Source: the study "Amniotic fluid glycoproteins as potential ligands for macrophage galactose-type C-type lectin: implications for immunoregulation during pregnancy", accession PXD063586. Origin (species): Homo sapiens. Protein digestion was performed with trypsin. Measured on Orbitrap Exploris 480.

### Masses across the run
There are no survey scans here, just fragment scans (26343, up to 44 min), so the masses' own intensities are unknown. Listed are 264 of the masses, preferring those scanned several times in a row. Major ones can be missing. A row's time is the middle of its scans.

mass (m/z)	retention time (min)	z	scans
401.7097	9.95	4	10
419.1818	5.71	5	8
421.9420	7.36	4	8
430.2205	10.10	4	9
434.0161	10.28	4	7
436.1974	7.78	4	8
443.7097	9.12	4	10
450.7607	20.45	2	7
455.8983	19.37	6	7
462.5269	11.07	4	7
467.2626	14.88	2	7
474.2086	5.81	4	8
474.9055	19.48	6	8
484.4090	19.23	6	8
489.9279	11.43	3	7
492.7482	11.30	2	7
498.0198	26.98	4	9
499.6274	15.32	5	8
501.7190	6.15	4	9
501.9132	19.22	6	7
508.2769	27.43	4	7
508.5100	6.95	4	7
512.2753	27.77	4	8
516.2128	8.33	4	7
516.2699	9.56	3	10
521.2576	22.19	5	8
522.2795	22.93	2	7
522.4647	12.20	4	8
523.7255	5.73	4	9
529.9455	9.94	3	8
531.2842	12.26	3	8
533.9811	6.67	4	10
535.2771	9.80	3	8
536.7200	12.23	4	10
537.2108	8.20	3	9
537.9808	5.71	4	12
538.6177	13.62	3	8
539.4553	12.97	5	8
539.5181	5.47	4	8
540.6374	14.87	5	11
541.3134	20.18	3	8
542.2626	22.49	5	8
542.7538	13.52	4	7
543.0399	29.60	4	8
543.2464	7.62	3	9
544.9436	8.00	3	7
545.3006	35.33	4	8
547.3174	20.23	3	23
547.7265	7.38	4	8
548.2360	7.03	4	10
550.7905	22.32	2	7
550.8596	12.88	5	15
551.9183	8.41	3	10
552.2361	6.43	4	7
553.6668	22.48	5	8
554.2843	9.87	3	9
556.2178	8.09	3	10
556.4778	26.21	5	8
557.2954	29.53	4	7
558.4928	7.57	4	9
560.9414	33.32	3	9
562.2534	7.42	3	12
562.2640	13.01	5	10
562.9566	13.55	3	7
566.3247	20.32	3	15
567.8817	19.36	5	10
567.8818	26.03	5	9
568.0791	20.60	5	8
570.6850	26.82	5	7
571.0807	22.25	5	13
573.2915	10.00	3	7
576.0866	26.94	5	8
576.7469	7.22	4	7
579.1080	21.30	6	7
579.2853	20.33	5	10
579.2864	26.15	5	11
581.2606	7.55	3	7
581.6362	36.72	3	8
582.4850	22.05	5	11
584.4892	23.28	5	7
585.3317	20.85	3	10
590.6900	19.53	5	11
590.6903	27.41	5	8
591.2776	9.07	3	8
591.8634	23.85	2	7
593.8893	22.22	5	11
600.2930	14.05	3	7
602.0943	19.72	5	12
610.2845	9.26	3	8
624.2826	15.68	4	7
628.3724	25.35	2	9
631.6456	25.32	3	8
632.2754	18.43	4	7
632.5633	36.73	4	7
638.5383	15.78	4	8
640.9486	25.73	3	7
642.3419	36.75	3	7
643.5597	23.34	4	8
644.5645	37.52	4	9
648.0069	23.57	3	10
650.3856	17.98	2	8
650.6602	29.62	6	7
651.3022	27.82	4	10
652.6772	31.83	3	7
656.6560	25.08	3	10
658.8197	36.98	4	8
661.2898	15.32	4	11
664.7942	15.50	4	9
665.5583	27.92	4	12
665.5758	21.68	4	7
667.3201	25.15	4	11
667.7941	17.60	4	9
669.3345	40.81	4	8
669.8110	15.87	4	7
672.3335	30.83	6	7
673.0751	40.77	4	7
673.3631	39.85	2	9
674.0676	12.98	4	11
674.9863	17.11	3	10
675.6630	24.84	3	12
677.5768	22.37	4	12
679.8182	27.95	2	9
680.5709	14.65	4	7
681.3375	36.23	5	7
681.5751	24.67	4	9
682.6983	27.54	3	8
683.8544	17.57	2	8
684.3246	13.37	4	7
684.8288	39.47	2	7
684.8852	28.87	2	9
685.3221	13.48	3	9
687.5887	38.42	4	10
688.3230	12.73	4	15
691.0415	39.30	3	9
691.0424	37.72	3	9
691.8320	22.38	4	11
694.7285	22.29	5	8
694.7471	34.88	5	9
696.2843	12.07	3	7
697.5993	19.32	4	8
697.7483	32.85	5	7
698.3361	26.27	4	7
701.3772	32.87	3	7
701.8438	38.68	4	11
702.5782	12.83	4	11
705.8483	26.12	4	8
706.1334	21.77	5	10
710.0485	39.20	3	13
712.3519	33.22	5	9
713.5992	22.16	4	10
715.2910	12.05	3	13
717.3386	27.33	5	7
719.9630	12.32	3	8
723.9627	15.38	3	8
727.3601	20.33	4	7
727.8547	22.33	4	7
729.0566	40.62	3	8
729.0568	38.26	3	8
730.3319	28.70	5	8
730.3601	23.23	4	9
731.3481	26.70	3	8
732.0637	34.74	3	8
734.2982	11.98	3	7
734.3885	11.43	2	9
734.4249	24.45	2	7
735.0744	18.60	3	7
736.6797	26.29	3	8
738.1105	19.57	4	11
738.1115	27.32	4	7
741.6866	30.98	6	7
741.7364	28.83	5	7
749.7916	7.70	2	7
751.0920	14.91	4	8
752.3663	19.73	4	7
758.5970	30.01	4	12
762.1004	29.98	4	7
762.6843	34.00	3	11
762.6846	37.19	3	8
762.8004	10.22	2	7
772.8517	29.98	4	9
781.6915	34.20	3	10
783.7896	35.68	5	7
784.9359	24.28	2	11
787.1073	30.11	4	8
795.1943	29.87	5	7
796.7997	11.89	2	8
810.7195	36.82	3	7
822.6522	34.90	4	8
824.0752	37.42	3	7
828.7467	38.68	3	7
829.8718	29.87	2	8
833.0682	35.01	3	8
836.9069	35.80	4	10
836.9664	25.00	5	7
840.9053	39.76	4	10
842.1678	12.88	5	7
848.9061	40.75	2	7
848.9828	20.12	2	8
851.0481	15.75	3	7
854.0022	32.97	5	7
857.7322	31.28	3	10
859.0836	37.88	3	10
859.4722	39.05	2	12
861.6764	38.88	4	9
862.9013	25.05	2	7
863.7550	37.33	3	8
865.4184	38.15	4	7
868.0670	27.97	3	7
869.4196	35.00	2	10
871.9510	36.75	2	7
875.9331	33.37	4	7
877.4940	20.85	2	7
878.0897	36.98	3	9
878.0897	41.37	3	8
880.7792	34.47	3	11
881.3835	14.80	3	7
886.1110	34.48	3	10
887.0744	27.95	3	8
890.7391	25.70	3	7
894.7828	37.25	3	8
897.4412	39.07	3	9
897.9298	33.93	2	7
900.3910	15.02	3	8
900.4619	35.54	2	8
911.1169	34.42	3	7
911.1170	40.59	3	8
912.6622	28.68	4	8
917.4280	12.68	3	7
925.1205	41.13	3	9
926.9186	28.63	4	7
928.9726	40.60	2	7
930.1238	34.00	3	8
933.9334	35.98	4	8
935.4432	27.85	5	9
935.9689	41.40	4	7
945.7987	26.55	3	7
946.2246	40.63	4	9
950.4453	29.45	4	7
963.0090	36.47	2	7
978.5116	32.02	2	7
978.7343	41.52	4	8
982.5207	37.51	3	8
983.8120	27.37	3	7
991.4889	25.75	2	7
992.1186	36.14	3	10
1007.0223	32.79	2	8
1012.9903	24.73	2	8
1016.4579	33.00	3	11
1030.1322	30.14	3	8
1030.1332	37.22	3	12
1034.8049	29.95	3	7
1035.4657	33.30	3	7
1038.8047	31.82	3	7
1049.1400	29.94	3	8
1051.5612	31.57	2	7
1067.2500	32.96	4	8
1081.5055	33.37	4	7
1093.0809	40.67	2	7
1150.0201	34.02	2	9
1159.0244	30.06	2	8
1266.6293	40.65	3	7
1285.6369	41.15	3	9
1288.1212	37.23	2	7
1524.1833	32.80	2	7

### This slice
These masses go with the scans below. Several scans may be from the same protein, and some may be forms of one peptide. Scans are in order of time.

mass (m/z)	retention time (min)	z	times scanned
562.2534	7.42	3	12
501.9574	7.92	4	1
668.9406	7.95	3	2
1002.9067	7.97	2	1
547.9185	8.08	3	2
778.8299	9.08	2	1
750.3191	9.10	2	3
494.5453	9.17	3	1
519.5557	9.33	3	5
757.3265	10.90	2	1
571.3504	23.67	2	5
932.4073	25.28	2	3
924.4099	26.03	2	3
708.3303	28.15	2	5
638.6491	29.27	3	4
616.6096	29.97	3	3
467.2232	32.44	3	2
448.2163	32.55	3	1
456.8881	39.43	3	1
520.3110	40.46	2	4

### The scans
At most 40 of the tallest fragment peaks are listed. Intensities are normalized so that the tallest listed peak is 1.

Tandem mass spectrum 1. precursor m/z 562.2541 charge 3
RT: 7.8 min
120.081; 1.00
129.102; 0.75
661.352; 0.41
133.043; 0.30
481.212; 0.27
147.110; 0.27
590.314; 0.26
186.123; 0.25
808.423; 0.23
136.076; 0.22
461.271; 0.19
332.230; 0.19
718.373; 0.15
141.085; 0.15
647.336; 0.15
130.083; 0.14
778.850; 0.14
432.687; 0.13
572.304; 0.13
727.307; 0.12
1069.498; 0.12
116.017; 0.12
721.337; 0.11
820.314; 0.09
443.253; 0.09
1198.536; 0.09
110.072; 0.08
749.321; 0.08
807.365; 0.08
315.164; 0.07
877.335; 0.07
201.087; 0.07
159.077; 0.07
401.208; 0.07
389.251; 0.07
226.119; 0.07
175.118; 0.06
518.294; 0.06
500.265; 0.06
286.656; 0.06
Peak annotations:
120.081 F immonium
129.102 y1-H2O+
133.043 C(cam) immonium
186.123 int. GK
201.087 int. AE
286.656 y5-H2O++
315.164 int. EGK
332.230 y3+
461.271 y4+
572.304 y5-H2O+
590.314 y5+
661.352 y6+
721.337 y12++
778.850 y13++
808.423 y7+
877.335 b7+
1069.498 y9+
1198.536 y10+
Likeliest peptide: (+57.02)-ADDKETC(+57.02)FAEEGKK (70%)

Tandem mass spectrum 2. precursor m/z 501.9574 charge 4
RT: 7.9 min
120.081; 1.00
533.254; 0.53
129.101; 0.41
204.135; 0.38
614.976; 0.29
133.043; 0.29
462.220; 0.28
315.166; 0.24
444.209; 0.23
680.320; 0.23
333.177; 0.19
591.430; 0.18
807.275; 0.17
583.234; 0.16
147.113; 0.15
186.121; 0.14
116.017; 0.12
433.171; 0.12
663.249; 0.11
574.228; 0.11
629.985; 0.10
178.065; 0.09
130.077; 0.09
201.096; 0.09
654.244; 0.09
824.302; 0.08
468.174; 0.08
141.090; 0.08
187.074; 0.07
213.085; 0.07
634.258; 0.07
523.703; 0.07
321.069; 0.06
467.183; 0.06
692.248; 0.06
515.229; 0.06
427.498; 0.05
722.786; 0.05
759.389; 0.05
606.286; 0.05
Peak annotations:
120.081 F immonium
129.101 y1-H2O+
133.043 a1+
147.113 y1+
204.135 y2+
315.166 y3-H2O+
321.069 b2+
333.177 y3+
444.209 y4-H2O+
462.220 y4+
523.703 b8-H2O++
533.254 y5+
574.228 b9-H2O++
583.234 b9++
654.244 b10-H2O++
663.249 b10++
680.320 y6+
692.248 b5+
807.275 b6+
Likeliest peptide: C(+57.02)C(+57.02)K(+57.02)ADDKETC(+57.02)FAEEGK (50%); or (+57.02)-C(+57.02)C(+57.02)KADDKETC(+57.02)FAEEGK (15%); or C(+57.02)C(+57.02)KAD(+57.02)DKETC(+57.02)FAEEGK (10%)

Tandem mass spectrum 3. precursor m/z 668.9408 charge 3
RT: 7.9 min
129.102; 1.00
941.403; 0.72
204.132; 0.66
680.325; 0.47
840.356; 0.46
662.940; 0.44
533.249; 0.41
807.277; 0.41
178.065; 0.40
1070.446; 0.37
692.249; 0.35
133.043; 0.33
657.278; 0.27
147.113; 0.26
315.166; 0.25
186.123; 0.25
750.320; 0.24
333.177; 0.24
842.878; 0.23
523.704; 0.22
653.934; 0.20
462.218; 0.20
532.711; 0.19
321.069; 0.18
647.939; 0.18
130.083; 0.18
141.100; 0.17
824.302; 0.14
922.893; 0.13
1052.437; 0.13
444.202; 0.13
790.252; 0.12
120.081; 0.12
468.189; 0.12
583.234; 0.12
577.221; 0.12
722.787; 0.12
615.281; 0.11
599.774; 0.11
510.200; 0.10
Peak annotations:
120.081 F immonium
129.102 y1-H2O+
133.043 a1+
147.113 y1+
186.123 y2-H2O+
204.132 y2+
315.166 y3-H2O+
321.069 b2+
333.177 y3+
462.218 y4+
468.189 b7++
523.704 b8-H2O++
532.711 b8++
577.221 b4+
583.234 b9++
599.774 y10++
662.940 prec-H2O+++
680.325 y6+
692.249 b5+
750.320 y13++
790.252 b6-NH3+
807.277 b6+
840.356 y7+
842.878 y14++
922.893 y15++
941.403 y8+
1052.437 y9-H2O+
1070.446 y9+
Likeliest peptide: C(+57.02)C(+57.02)K(+57.02)ADDKETC(+57.02)FAEEGK (90%)

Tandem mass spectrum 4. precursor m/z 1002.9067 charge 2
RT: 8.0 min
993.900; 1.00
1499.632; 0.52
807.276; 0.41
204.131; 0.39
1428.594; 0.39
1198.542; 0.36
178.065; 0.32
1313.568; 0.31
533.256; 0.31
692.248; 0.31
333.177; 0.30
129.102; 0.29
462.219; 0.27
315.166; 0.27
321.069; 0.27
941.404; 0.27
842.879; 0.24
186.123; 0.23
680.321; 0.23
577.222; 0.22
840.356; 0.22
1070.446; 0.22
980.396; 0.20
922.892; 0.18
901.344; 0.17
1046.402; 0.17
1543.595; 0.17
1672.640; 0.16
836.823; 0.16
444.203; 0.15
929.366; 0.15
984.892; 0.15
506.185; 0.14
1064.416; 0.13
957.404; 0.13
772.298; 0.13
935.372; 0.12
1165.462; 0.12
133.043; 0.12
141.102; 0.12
The same neutral mass as scan 3, in a different charge state and at about the same time. Shared peaks include scan 3's y3+, y4+, y6+, y7+, y8+, y9+, y14++ and y15++.
Peak annotations:
129.102 y1-H2O+
133.043 a1+
186.123 y2-H2O+
315.166 y3-H2O+
321.069 b2+
333.177 y3+
462.219 y4+
506.185 b3+
533.256 y5+
577.222 b4+
680.321 y6+
692.248 b5+
772.298 b12++
807.276 b6+
836.823 b13++
840.356 y7+
842.879 y14++
901.344 b14++
922.892 y15++
935.372 b7+
941.404 y8+
993.900 prec-H2O++
1046.402 b8-H2O+
1064.416 b8+
1070.446 y9+
1165.462 b9+
1198.542 y10+
1313.568 y11+
1428.594 y12+
1499.632 y13+
1543.595 b12+
1672.640 b13+
Likeliest peptide: C(+57.02)C(+57.02)K(+57.02)ADDKETC(+57.02)FAEEGK (90%)

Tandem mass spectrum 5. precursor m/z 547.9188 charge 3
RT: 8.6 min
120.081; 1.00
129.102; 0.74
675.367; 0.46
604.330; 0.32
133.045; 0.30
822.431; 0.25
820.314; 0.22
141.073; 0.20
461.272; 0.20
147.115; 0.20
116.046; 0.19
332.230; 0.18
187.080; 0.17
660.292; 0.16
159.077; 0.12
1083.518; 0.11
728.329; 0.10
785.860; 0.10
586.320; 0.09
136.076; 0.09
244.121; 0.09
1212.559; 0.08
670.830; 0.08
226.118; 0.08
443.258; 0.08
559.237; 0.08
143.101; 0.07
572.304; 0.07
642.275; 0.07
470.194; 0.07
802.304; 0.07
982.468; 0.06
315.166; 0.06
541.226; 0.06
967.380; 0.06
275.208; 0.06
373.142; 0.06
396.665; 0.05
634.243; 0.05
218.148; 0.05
Peak annotations:
120.081 F immonium
129.102 y1-H2O+
147.115 y1+
159.077 a2+
275.208 y2+
315.166 int. EGK
332.230 y3+
443.258 y4-H2O+
461.272 y4+
541.226 b5-H2O+
559.237 b5+
586.320 y5-H2O+
604.330 y5+
642.275 b6-H2O+
670.830 y11++
675.367 y6+
785.860 y13++
802.304 b7-H2O+
820.314 b7+
822.431 y7+
967.380 b8+
982.468 y8+
1083.518 y9+
1212.559 y10+
Likeliest peptide: ADDKETC(+57.02)FAE(+14.02)EGKK (90%)

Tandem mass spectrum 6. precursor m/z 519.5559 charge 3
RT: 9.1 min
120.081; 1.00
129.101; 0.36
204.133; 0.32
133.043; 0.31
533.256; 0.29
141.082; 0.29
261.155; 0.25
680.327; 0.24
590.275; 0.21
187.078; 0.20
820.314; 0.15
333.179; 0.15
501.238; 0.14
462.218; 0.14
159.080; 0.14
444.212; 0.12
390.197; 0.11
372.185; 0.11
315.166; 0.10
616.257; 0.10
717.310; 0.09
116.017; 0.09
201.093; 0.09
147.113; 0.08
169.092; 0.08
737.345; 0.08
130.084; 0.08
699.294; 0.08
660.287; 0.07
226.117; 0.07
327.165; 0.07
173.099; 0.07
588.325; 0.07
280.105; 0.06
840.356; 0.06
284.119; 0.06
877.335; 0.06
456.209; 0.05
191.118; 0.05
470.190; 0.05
Peak annotations:
120.081 F immonium
129.101 y1-H2O+
130.084 y1-NH3+
133.043 C(cam) immonium
147.113 y1+
204.133 y2+
315.166 y3-H2O+
333.179 y3+
444.212 y4-H2O+
462.218 y4+
470.190 b4-NH3+
533.256 y5+
616.257 b5+
680.327 y6+
699.294 b6-H2O+
717.310 b6+
840.356 y7+
877.335 b7+
Likeliest peptide: (+57.02)-ADDKETC(+57.02)FAEEGK (40%); or ADDK(+57.02)ETC(+57.02)FAEEGK (20%); or ADDKE(+57.02)TC(+57.02)FAEEGK (5%)

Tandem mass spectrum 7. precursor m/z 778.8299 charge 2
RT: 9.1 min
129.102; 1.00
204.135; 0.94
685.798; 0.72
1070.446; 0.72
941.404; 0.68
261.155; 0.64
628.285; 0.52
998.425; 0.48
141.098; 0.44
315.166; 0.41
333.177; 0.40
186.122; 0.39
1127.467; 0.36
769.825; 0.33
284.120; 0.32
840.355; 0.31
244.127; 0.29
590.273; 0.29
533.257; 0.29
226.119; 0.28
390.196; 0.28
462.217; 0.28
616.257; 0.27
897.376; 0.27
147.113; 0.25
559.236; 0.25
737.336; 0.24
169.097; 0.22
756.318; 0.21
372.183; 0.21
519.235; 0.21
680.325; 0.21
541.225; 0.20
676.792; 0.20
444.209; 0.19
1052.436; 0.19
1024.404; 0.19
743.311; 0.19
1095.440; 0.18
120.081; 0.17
Relative to scan 4, this peptide measures about 448.15 Da lighter. Shared peaks include that scan's y3+, y4+, y5+, y6+, y7+, y8+ and y9+. Shifted by that mass: that scan's b8+ to 616.257 (b5+ here), b12+ to 1095.440 (b9+ here).
Peak annotations:
120.081 F immonium
129.102 y1-H2O+
147.113 y1+
186.122 y2-H2O+
204.135 y2+
315.166 y3-H2O+
333.177 y3+
444.209 y4-H2O+
462.217 y4+
533.257 y5+
616.257 b5+
628.285 y10++
676.792 y11-H2O++
680.325 y6+
685.798 y11++
743.311 y12++
769.825 prec-H2O++
840.355 y7+
941.404 y8+
1024.404 b8+
1052.436 y9-H2O+
1070.446 y9+
1095.440 b9+
Likeliest peptide: ADDK(+57.02)ETC(+57.02)FAEEGK (70%)

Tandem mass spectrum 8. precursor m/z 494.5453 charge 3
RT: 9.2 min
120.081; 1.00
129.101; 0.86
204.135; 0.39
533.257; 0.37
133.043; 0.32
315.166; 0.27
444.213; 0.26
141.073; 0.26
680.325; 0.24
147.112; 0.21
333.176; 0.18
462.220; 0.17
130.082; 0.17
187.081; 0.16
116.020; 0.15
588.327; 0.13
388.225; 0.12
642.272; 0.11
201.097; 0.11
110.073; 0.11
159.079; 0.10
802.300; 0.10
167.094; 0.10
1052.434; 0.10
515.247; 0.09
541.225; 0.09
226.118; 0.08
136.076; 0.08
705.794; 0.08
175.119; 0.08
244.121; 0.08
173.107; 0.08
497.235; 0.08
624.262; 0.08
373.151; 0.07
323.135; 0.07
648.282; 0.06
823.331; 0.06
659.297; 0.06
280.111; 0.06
Peak annotations:
120.081 F immonium
129.101 y1-H2O+
133.043 C(cam) immonium
147.112 y1+
159.079 a2+
167.094 y3++
204.135 y2+
315.166 y3-H2O+
333.176 y3+
444.213 y4-H2O+
462.220 y4+
515.247 y5-H2O+
533.257 y5+
541.225 b5+
624.262 b6-H2O+
642.272 b6+
648.282 y11++
680.325 y6+
705.794 y12++
802.300 b7+
823.331 y7-NH3+
1052.434 y9+
Likeliest peptide: ADDKE(-18.01)TC(+57.02)FAEEGK (40%); or ADD(-18.01)KETC(+57.02)FAEEGK (30%); or ADDKET(-18.01)C(+57.02)FAEEGK (20%)

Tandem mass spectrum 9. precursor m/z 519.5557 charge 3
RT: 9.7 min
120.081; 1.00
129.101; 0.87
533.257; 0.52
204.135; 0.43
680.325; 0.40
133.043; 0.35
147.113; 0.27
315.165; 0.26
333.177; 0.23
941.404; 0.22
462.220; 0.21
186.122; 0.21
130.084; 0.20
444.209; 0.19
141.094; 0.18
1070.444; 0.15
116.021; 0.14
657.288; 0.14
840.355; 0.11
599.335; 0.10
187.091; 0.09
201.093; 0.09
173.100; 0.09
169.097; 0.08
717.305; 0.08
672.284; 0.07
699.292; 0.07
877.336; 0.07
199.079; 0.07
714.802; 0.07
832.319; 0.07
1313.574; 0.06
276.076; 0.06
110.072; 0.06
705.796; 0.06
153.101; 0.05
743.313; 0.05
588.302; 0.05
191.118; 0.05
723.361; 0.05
Compared with scan 4, this peptide measures about 448.15 Da lighter. Recurring here: that scan's y3+, y4+, y5+, y6+, y7+, y8+, y9+ and y11+. Moved by the same mass: scan 4's b9+ to 717.305 (b6+ here).
Peak annotations:
120.081 F immonium
129.101 y1-H2O+
130.084 y1-NH3+
133.043 C(cam) immonium
147.113 y1+
186.122 y2-H2O+
204.135 y2+
315.165 y3-H2O+
333.177 y3+
444.209 y4-H2O+
462.220 y4+
533.257 y5+
657.288 y11++
680.325 y6+
699.292 b6-H2O+
705.796 y12-H2O++
714.802 y12++
717.305 b6+
840.355 y7+
877.336 b7+
941.404 y8+
1070.444 y9+
1313.574 y11+
Likeliest peptide: (+57.02)-ADDKETC(+57.02)FAEEGK (65%); or AD(+57.02)DKETC(+57.02)FAEEGK (10%)

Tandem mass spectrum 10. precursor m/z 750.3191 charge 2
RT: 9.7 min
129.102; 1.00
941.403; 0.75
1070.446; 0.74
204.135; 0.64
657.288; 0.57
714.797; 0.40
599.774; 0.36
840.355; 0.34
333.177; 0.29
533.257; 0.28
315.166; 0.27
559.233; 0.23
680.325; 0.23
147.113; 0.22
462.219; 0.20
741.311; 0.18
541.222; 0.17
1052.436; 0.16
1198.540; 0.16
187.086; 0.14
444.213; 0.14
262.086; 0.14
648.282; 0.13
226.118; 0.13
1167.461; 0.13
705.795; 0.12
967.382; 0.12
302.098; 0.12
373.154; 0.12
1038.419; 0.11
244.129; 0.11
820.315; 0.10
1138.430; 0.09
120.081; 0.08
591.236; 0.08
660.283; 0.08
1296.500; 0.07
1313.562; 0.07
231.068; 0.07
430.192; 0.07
Relative to scan 4, the neutral mass is about 505.18 Da lighter. Recurring here: that scan's y4+, y5+, y6+, y7+, y8+, y9+, y10+ and y11+. Shifted by that mass: scan 4's b6+ to 302.098 (b3+ here), b7+ to 430.192 (b4+ here), b8+ to 559.233 (b5+ here), b9+ to 660.283 (b6+ here), b12+ to 1038.419 (b9+ here).
Peak annotations:
120.081 F immonium
129.102 y1-H2O+
147.113 y1+
204.135 y2+
244.129 int. DK
262.086 int. TC(+57.02)
302.098 b3+
315.166 y3-H2O+
333.177 y3+
430.192 b4+
444.213 y4-H2O+
462.219 y4+
533.257 y5+
541.222 b5-H2O+
559.233 b5+
599.774 y10++
648.282 y11-H2O++
657.288 y11++
660.283 b6+
680.325 y6+
705.795 y12-H2O++
714.797 y12++
741.311 prec-H2O++
820.315 b7+
840.355 y7+
941.403 y8+
967.382 b8+
1038.419 b9+
1052.436 y9-H2O+
1070.446 y9+
1167.461 b10+
1198.540 y10+
1296.500 b11+
1313.562 y11+
Likeliest peptide: ADDKETC(+57.02)FAEEGK (99%)

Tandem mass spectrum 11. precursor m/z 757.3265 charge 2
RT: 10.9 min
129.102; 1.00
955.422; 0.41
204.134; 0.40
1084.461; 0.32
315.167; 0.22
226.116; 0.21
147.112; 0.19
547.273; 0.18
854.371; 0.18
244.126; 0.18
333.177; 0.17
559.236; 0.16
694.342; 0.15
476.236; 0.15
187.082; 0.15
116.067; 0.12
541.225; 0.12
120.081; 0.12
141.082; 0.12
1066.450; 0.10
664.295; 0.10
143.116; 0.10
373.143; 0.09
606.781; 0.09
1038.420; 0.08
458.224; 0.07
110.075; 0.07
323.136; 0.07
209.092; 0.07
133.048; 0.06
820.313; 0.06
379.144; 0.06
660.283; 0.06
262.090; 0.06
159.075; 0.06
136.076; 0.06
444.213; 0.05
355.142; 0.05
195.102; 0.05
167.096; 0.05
Compared with scan 10, this peptide measures about 14.01 Da heavier. The peaks in common include scan 10's b5+, b6+, b7+, b9+, y1+, y2+ and y3+. Moved by the same mass: scan 10's y4+ to 476.236, y5+ to 547.273, y6+ to 694.342, y7+ to 854.371, y8+ to 955.422.
Peak annotations:
120.081 F immonium
129.102 y1-H2O+
147.112 y1+
159.075 a2+
204.134 y2+
315.167 y3-H2O+
333.177 y3+
379.144 int. C(+57.02)FA
458.224 y4-H2O+
476.236 y4+
541.225 b5-H2O+
547.273 y5+
559.236 b5+
606.781 y10++
660.283 b6+
664.295 y11++
694.342 y6+
820.313 b7+
854.371 y7+
955.422 y8+
1038.420 b9+
1066.450 y9-H2O+
1084.461 y9+
Likeliest peptide: ADDKETC(+57.02)FAE(+14.02)EGK (90%)

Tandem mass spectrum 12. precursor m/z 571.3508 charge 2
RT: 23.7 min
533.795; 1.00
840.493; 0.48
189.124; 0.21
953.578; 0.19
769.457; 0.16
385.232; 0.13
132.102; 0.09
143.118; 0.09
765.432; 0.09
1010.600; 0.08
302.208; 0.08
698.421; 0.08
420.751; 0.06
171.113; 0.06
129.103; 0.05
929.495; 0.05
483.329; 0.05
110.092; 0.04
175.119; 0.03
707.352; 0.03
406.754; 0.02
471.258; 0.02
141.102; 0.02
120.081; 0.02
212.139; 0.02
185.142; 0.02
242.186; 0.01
Peak annotations:
132.102 y1+
171.113 y2-H2O+
189.124 y2+
242.186 b2+
302.208 y3+
385.232 b8++
420.751 b9++
483.329 b5+
698.421 b7+
769.457 b8+
840.493 b9+
953.578 b10+
1010.600 b11+
Likeliest peptide: KLVAASQAALGL (99%)

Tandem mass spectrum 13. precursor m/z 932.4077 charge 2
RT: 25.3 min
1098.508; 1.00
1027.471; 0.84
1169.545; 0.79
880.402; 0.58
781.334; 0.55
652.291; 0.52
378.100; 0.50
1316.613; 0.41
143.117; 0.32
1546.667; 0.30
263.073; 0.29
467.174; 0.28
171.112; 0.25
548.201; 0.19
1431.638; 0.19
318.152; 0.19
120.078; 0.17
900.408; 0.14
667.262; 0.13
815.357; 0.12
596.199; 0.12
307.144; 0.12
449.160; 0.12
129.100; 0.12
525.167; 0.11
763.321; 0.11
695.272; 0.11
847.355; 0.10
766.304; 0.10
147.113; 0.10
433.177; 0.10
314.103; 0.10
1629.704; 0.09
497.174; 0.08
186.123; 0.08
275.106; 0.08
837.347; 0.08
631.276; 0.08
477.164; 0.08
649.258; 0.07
Peak annotations:
143.117 a2+
147.113 y1+
171.112 b2+
307.144 y2+
318.152 b3+
378.100 int. M(+15.99)DD
433.177 b4+
467.174 y3+
477.164 int. VM(+15.99)DD
525.167 int. M(+15.99)DDF
548.201 b5+
631.276 b6-CH4SO+
652.291 y4+
695.272 b6+
763.321 y5-H2O+
766.304 b7+
781.334 y5+
815.357 y13-CH4SO++
837.347 b8+
847.355 y13++
880.402 y6+
900.408 prec-CH4SO++
1027.471 y7+
1098.508 y8+
1169.545 y9+
1316.613 y10+
1431.638 y11+
1546.667 y12+
1629.704 y13-CH4SO+
Likeliest peptide: AVM(+15.99)DDFAAFVEK(+57.02)C(+57.02)C(+57.02)K (90%)

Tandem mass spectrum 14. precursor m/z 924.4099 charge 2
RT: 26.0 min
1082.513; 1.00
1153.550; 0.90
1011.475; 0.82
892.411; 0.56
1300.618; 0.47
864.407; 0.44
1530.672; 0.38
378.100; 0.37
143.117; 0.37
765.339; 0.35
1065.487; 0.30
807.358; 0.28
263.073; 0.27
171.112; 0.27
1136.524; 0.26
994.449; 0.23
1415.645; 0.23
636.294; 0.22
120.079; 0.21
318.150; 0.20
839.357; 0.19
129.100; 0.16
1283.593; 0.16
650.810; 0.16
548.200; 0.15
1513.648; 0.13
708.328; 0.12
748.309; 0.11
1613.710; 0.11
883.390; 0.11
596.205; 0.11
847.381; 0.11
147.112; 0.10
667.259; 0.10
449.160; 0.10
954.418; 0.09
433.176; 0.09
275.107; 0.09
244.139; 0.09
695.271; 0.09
Peak annotations: no assignments
Likeliest peptide: not identified

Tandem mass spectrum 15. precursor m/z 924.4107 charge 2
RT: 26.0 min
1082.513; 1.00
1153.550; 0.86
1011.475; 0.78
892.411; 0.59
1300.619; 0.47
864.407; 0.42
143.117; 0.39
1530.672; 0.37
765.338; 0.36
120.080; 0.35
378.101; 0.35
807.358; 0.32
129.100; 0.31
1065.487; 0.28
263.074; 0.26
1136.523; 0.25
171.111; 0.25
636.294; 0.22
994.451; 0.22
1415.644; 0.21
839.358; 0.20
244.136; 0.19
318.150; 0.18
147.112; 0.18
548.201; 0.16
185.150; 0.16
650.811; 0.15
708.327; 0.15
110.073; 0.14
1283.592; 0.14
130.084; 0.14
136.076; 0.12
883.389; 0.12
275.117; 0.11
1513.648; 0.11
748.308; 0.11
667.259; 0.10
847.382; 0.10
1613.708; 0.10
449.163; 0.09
Peak annotations: no assignments
Likeliest peptide: no confident match

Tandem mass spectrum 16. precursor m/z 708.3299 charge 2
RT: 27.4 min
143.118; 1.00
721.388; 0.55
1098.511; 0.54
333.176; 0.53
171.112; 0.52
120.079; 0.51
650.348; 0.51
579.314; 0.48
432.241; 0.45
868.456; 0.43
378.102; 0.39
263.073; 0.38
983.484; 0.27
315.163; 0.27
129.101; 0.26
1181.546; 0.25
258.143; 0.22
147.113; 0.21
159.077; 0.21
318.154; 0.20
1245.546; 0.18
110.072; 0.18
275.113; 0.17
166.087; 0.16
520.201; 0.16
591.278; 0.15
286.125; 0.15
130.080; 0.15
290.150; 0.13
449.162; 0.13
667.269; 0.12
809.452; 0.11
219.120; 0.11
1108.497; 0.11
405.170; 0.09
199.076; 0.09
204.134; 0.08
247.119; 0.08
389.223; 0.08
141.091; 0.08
Against scan 13, this peptide measures about 448.16 Da lighter. Shared peaks include scan 13's b2+ and y1+. Shifted by that mass: that scan's y5+ to 333.176 (y2+ here), y6+ to 432.241 (y3+ here), y7+ to 579.314 (y4+ here), y8+ to 650.348 (y5+ here), y9+ to 721.388 (y6+ here).
Peak annotations:
120.079 F immonium
129.101 y1-H2O+
143.118 a2+
147.113 y1+
171.112 b2+
290.150 a3+
315.163 y2-H2O+
333.176 y2+
432.241 y3+
579.314 y4+
650.348 y5+
721.388 y6+
868.456 y7+
983.484 y8+
1098.511 y9+
1181.546 y10-CH4SO+
1245.546 y10+
Likeliest peptide: AVM(+15.99)DDFAAFVE(+57.02)K (75%)

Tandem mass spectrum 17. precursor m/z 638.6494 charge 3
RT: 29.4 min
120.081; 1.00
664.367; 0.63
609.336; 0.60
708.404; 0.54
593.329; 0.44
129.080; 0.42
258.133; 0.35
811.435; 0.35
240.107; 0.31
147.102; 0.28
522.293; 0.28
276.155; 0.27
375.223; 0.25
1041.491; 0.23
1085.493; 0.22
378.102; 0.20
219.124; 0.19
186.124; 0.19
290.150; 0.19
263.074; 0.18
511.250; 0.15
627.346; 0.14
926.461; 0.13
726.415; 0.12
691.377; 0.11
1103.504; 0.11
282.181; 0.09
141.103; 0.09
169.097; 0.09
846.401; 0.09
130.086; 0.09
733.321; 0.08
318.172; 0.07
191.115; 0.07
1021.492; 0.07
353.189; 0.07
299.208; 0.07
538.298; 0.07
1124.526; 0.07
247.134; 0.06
Peak annotations:
120.081 F immonium
130.086 y1-NH3+
276.155 y2+
290.150 int. FAA
299.208 int. LK(+57.02)
375.223 y3+
522.293 y4+
538.298 b4-H2O+
593.329 y5+
609.336 b5-H2O+
627.346 b5+
664.367 y6+
708.404 b6-H2O+
726.415 b6+
811.435 y7+
926.461 y8+
1041.491 y9+
1085.493 b9-H2O+
1103.504 b9+
1124.526 y10-CH4SO+
Likeliest peptide: EQLK(+57.02)AVM(+15.99)DDFAAFVEK (35%); or (+57.02)-EQLKAVM(+15.99)DDFAAFVEK (25%); or E(+57.02)QLKAVM(+15.99)DDFAAFVEK (15%)

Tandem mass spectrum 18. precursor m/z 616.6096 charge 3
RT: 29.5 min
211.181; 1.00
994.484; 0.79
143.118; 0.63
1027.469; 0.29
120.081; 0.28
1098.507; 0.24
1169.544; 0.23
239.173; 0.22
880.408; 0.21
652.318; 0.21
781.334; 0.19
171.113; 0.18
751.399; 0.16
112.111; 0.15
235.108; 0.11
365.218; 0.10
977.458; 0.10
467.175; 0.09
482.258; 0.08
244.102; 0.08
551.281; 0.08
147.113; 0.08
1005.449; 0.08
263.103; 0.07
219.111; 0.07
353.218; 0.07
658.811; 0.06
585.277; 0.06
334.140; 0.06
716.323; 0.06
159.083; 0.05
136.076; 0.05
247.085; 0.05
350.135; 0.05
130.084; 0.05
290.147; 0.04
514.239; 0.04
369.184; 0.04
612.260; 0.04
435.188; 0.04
Relative to scan 13, this peptide measures about 15.99 Da lighter. Shared peaks include scan 13's b2+, y1+, y3+, y5+, y6+, y7+, y8+ and y9+.
Peak annotations:
120.081 F immonium
130.084 y1-NH3+
143.118 a2+
147.113 y1+
171.113 b2+
219.111 int. FA
235.108 int. DF-CO
263.103 int. DF
334.140 int. DFA
467.175 y3+
514.239 y7++
585.277 y9++
658.811 y10++
716.323 y11++
781.334 y5+
880.408 y6+
1027.469 y7+
1098.507 y8+
1169.544 y9+
Likeliest peptide: AVMDDFAAFVEK(+57.02)C(+57.02)C(+57.02)K (55%); or AVMDDFAAFVE(+57.02)KC(+57.02)C(+57.02)K (15%)

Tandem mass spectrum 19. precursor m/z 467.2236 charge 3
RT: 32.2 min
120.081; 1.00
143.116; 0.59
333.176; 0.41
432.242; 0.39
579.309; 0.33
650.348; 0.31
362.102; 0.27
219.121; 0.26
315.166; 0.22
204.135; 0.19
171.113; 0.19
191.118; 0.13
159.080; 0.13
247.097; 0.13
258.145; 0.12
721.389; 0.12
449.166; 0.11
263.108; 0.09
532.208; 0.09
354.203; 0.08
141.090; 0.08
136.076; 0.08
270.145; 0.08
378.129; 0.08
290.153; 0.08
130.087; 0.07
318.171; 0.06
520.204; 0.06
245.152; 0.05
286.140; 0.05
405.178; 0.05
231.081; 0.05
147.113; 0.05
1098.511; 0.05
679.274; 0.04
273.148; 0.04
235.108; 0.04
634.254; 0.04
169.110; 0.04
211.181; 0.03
Peak annotations:
120.081 F immonium
130.087 y1-NH3+
143.116 a2+
147.113 y1+
171.113 b2+
258.145 int. VE(+57.02)-CO
286.140 int. VE(+57.02)
315.166 y2-H2O+
333.176 y2+
362.102 int. MDD
378.129 int. DDF
405.178 int. DFAA
432.242 y3+
449.166 int. DDFA
532.208 b5+
579.309 y4+
650.348 y5+
679.274 b6+
721.389 y6+
1098.511 y9+
Likeliest peptide: AVMDDFAAFVE(+57.02)K (55%); or AVMDDFAAFVEK(+57.02) (20%)

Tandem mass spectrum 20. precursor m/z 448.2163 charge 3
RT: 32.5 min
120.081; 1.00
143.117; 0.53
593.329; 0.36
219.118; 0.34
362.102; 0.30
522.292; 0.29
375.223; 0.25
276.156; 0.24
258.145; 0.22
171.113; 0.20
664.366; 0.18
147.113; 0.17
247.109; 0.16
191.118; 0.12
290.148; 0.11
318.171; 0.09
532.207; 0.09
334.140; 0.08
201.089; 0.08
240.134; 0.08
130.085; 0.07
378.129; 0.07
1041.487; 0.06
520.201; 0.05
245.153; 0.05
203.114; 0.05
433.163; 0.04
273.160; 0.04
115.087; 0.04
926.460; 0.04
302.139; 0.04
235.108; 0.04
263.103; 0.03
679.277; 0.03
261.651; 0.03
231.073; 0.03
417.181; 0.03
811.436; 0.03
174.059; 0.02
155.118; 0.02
Peak annotations:
120.081 F immonium
130.085 y1-NH3+
143.117 a2+
147.113 y1+
171.113 b2+
235.108 int. DF-CO
258.145 y2-H2O+
261.651 y4++
263.103 int. DF
276.156 y2+
290.148 int. FAA
334.140 int. DFA
362.102 int. MDD
375.223 y3+
378.129 int. DDF
417.181 b4+
522.292 y4+
532.207 b5+
593.329 y5+
664.366 y6+
679.277 b6+
811.436 y7+
926.460 y8+
1041.487 y9+
Likeliest peptide: AVMDDFAAFVEK (99%)

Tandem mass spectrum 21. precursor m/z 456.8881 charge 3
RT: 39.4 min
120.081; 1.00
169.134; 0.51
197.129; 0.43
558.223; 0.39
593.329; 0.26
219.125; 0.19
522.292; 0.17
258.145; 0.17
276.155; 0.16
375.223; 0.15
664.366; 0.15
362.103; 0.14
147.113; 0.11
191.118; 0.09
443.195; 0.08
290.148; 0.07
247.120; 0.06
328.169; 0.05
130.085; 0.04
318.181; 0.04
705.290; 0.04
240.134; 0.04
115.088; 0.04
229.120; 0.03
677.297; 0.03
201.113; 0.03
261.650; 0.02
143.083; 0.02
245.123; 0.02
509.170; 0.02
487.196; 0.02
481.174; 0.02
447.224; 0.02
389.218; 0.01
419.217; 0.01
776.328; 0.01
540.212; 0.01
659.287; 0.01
Compared with scan 20, the neutral mass is about 26.02 Da heavier. The peaks in common include that scan's y1+, y2+, y3+, y4+, y4++, y5+ and y6+. Moved by the same mass: that scan's b2+ to 197.129, b4+ to 443.195, b5+ to 558.223, b6+ to 705.290.
Peak annotations:
115.088 int. AA-CO
120.081 F immonium
130.085 y1-NH3+
143.083 int. AA
147.113 y1+
169.134 a2+
197.129 b2+
229.120 int. VE
258.145 y2-H2O+
261.650 y4++
276.155 y2+
290.148 int. FAA
318.181 int. AFV
328.169 b3+
362.103 int. MDD
375.223 y3+
389.218 int. AAFV
443.195 b4+
447.224 int. AFVE
509.170 int. MDDF
522.292 y4+
540.212 b5-H2O+
558.223 b5+
593.329 y5+
664.366 y6+
677.297 a6+
705.290 b6+
776.328 b7+
Likeliest peptide: (+26.02)-AVMDDFAAFVEK (90%)

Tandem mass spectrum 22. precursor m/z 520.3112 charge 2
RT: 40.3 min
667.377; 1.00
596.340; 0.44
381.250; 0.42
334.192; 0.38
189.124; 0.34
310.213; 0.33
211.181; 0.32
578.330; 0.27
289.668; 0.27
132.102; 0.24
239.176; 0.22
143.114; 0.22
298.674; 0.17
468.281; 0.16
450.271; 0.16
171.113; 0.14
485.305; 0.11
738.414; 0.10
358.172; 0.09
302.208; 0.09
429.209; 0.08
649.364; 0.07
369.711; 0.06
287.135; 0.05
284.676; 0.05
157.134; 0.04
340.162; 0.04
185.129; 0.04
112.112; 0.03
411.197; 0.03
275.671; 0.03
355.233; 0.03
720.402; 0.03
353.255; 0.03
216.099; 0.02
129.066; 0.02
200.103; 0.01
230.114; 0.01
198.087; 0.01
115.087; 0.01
Against scan 12, this peptide measures about 102.08 Da lighter. Shared peaks include scan 12's y1+, y2+ and y3+. Shifted by that mass: scan 12's b5+ to 381.250 (b4+ here), b7+ to 596.340 (b6+ here), b8+ to 667.377 (b7+ here), b9+ to 738.414 (b8+ here).
Peak annotations:
112.112 a1+
132.102 y1+
157.134 int. AL-CO
171.113 y2-H2O+
185.129 int. AL
189.124 y2+
198.087 int. SQ-H2O
200.103 int. QA
211.181 a2+
216.099 int. SQ
230.114 int. AAS
239.176 b2+
287.135 int. ASQ
302.208 y3+
310.213 b3+
353.255 a4+
355.233 y4-H2O+
358.172 int. AASQ
381.250 b4+
450.271 b5-H2O+
468.281 b5+
578.330 b6-H2O+
596.340 b6+
649.364 b7-H2O+
667.377 b7+
720.402 b8-H2O+
738.414 b8+
Likeliest peptide: (+26.02)-LVAASQAALGL (90%)

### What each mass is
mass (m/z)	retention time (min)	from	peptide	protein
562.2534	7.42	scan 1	(+57.02)-ADDKETC(+57.02)FAEEGKK (uncertain)	ALB, if the peptide is right
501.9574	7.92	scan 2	C(+57.02)C(+57.02)K(+57.02)ADDKETC(+57.02)FAEEGK (only a guess)	ALB, if the peptide is right
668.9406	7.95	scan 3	C(+57.02)C(+57.02)K(+57.02)ADDKETC(+57.02)FAEEGK	ALB
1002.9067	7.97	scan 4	C(+57.02)C(+57.02)K(+57.02)ADDKETC(+57.02)FAEEGK	ALB
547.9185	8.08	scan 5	ADDKETC(+57.02)FAE(+14.02)EGKK	ALB
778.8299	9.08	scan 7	ADDK(+57.02)ETC(+57.02)FAEEGK (uncertain)	ALB, if the peptide is right
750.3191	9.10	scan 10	ADDKETC(+57.02)FAEEGK	ALB
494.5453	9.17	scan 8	ADDKE(-18.01)TC(+57.02)FAEEGK (site uncertain)	ALB
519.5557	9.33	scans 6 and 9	(+57.02)-ADDKETC(+57.02)FAEEGK (uncertain)	ALB, if the peptide is right
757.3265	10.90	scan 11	ADDKETC(+57.02)FAE(+14.02)EGK	ALB
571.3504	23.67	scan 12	KLVAASQAALGL	ALB
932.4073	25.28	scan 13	AVM(+15.99)DDFAAFVEK(+57.02)C(+57.02)C(+57.02)K	ALB
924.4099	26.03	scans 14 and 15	unassigned	-
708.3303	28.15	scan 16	AVM(+15.99)DDFAAFVE(+57.02)K (uncertain)	ALB, if the peptide is right
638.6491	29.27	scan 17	EQLK(+57.02)AVM(+15.99)DDFAAFVEK (only a guess)	ALB, if the peptide is right
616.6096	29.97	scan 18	AVMDDFAAFVEK(+57.02)C(+57.02)C(+57.02)K (uncertain)	ALB, if the peptide is right
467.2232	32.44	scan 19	AVMDDFAAFVE(+57.02)K (uncertain)	ALB, if the peptide is right
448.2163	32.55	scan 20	AVMDDFAAFVEK	ALB
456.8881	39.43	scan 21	(+26.02)-AVMDDFAAFVEK	ALB
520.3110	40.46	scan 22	(+26.02)-LVAASQAALGL	ALB

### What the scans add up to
- Scans 3, 4, 5, 8, 10, 11, 12, 13, 20, 21 and 22: 7 peptides of Albumin (ALB, P02768). These scans cover residues 570-609 of its 609 residues. Scans 1, 2, 6, 7, 9, 16, 17, 18 and 19 may belong here too.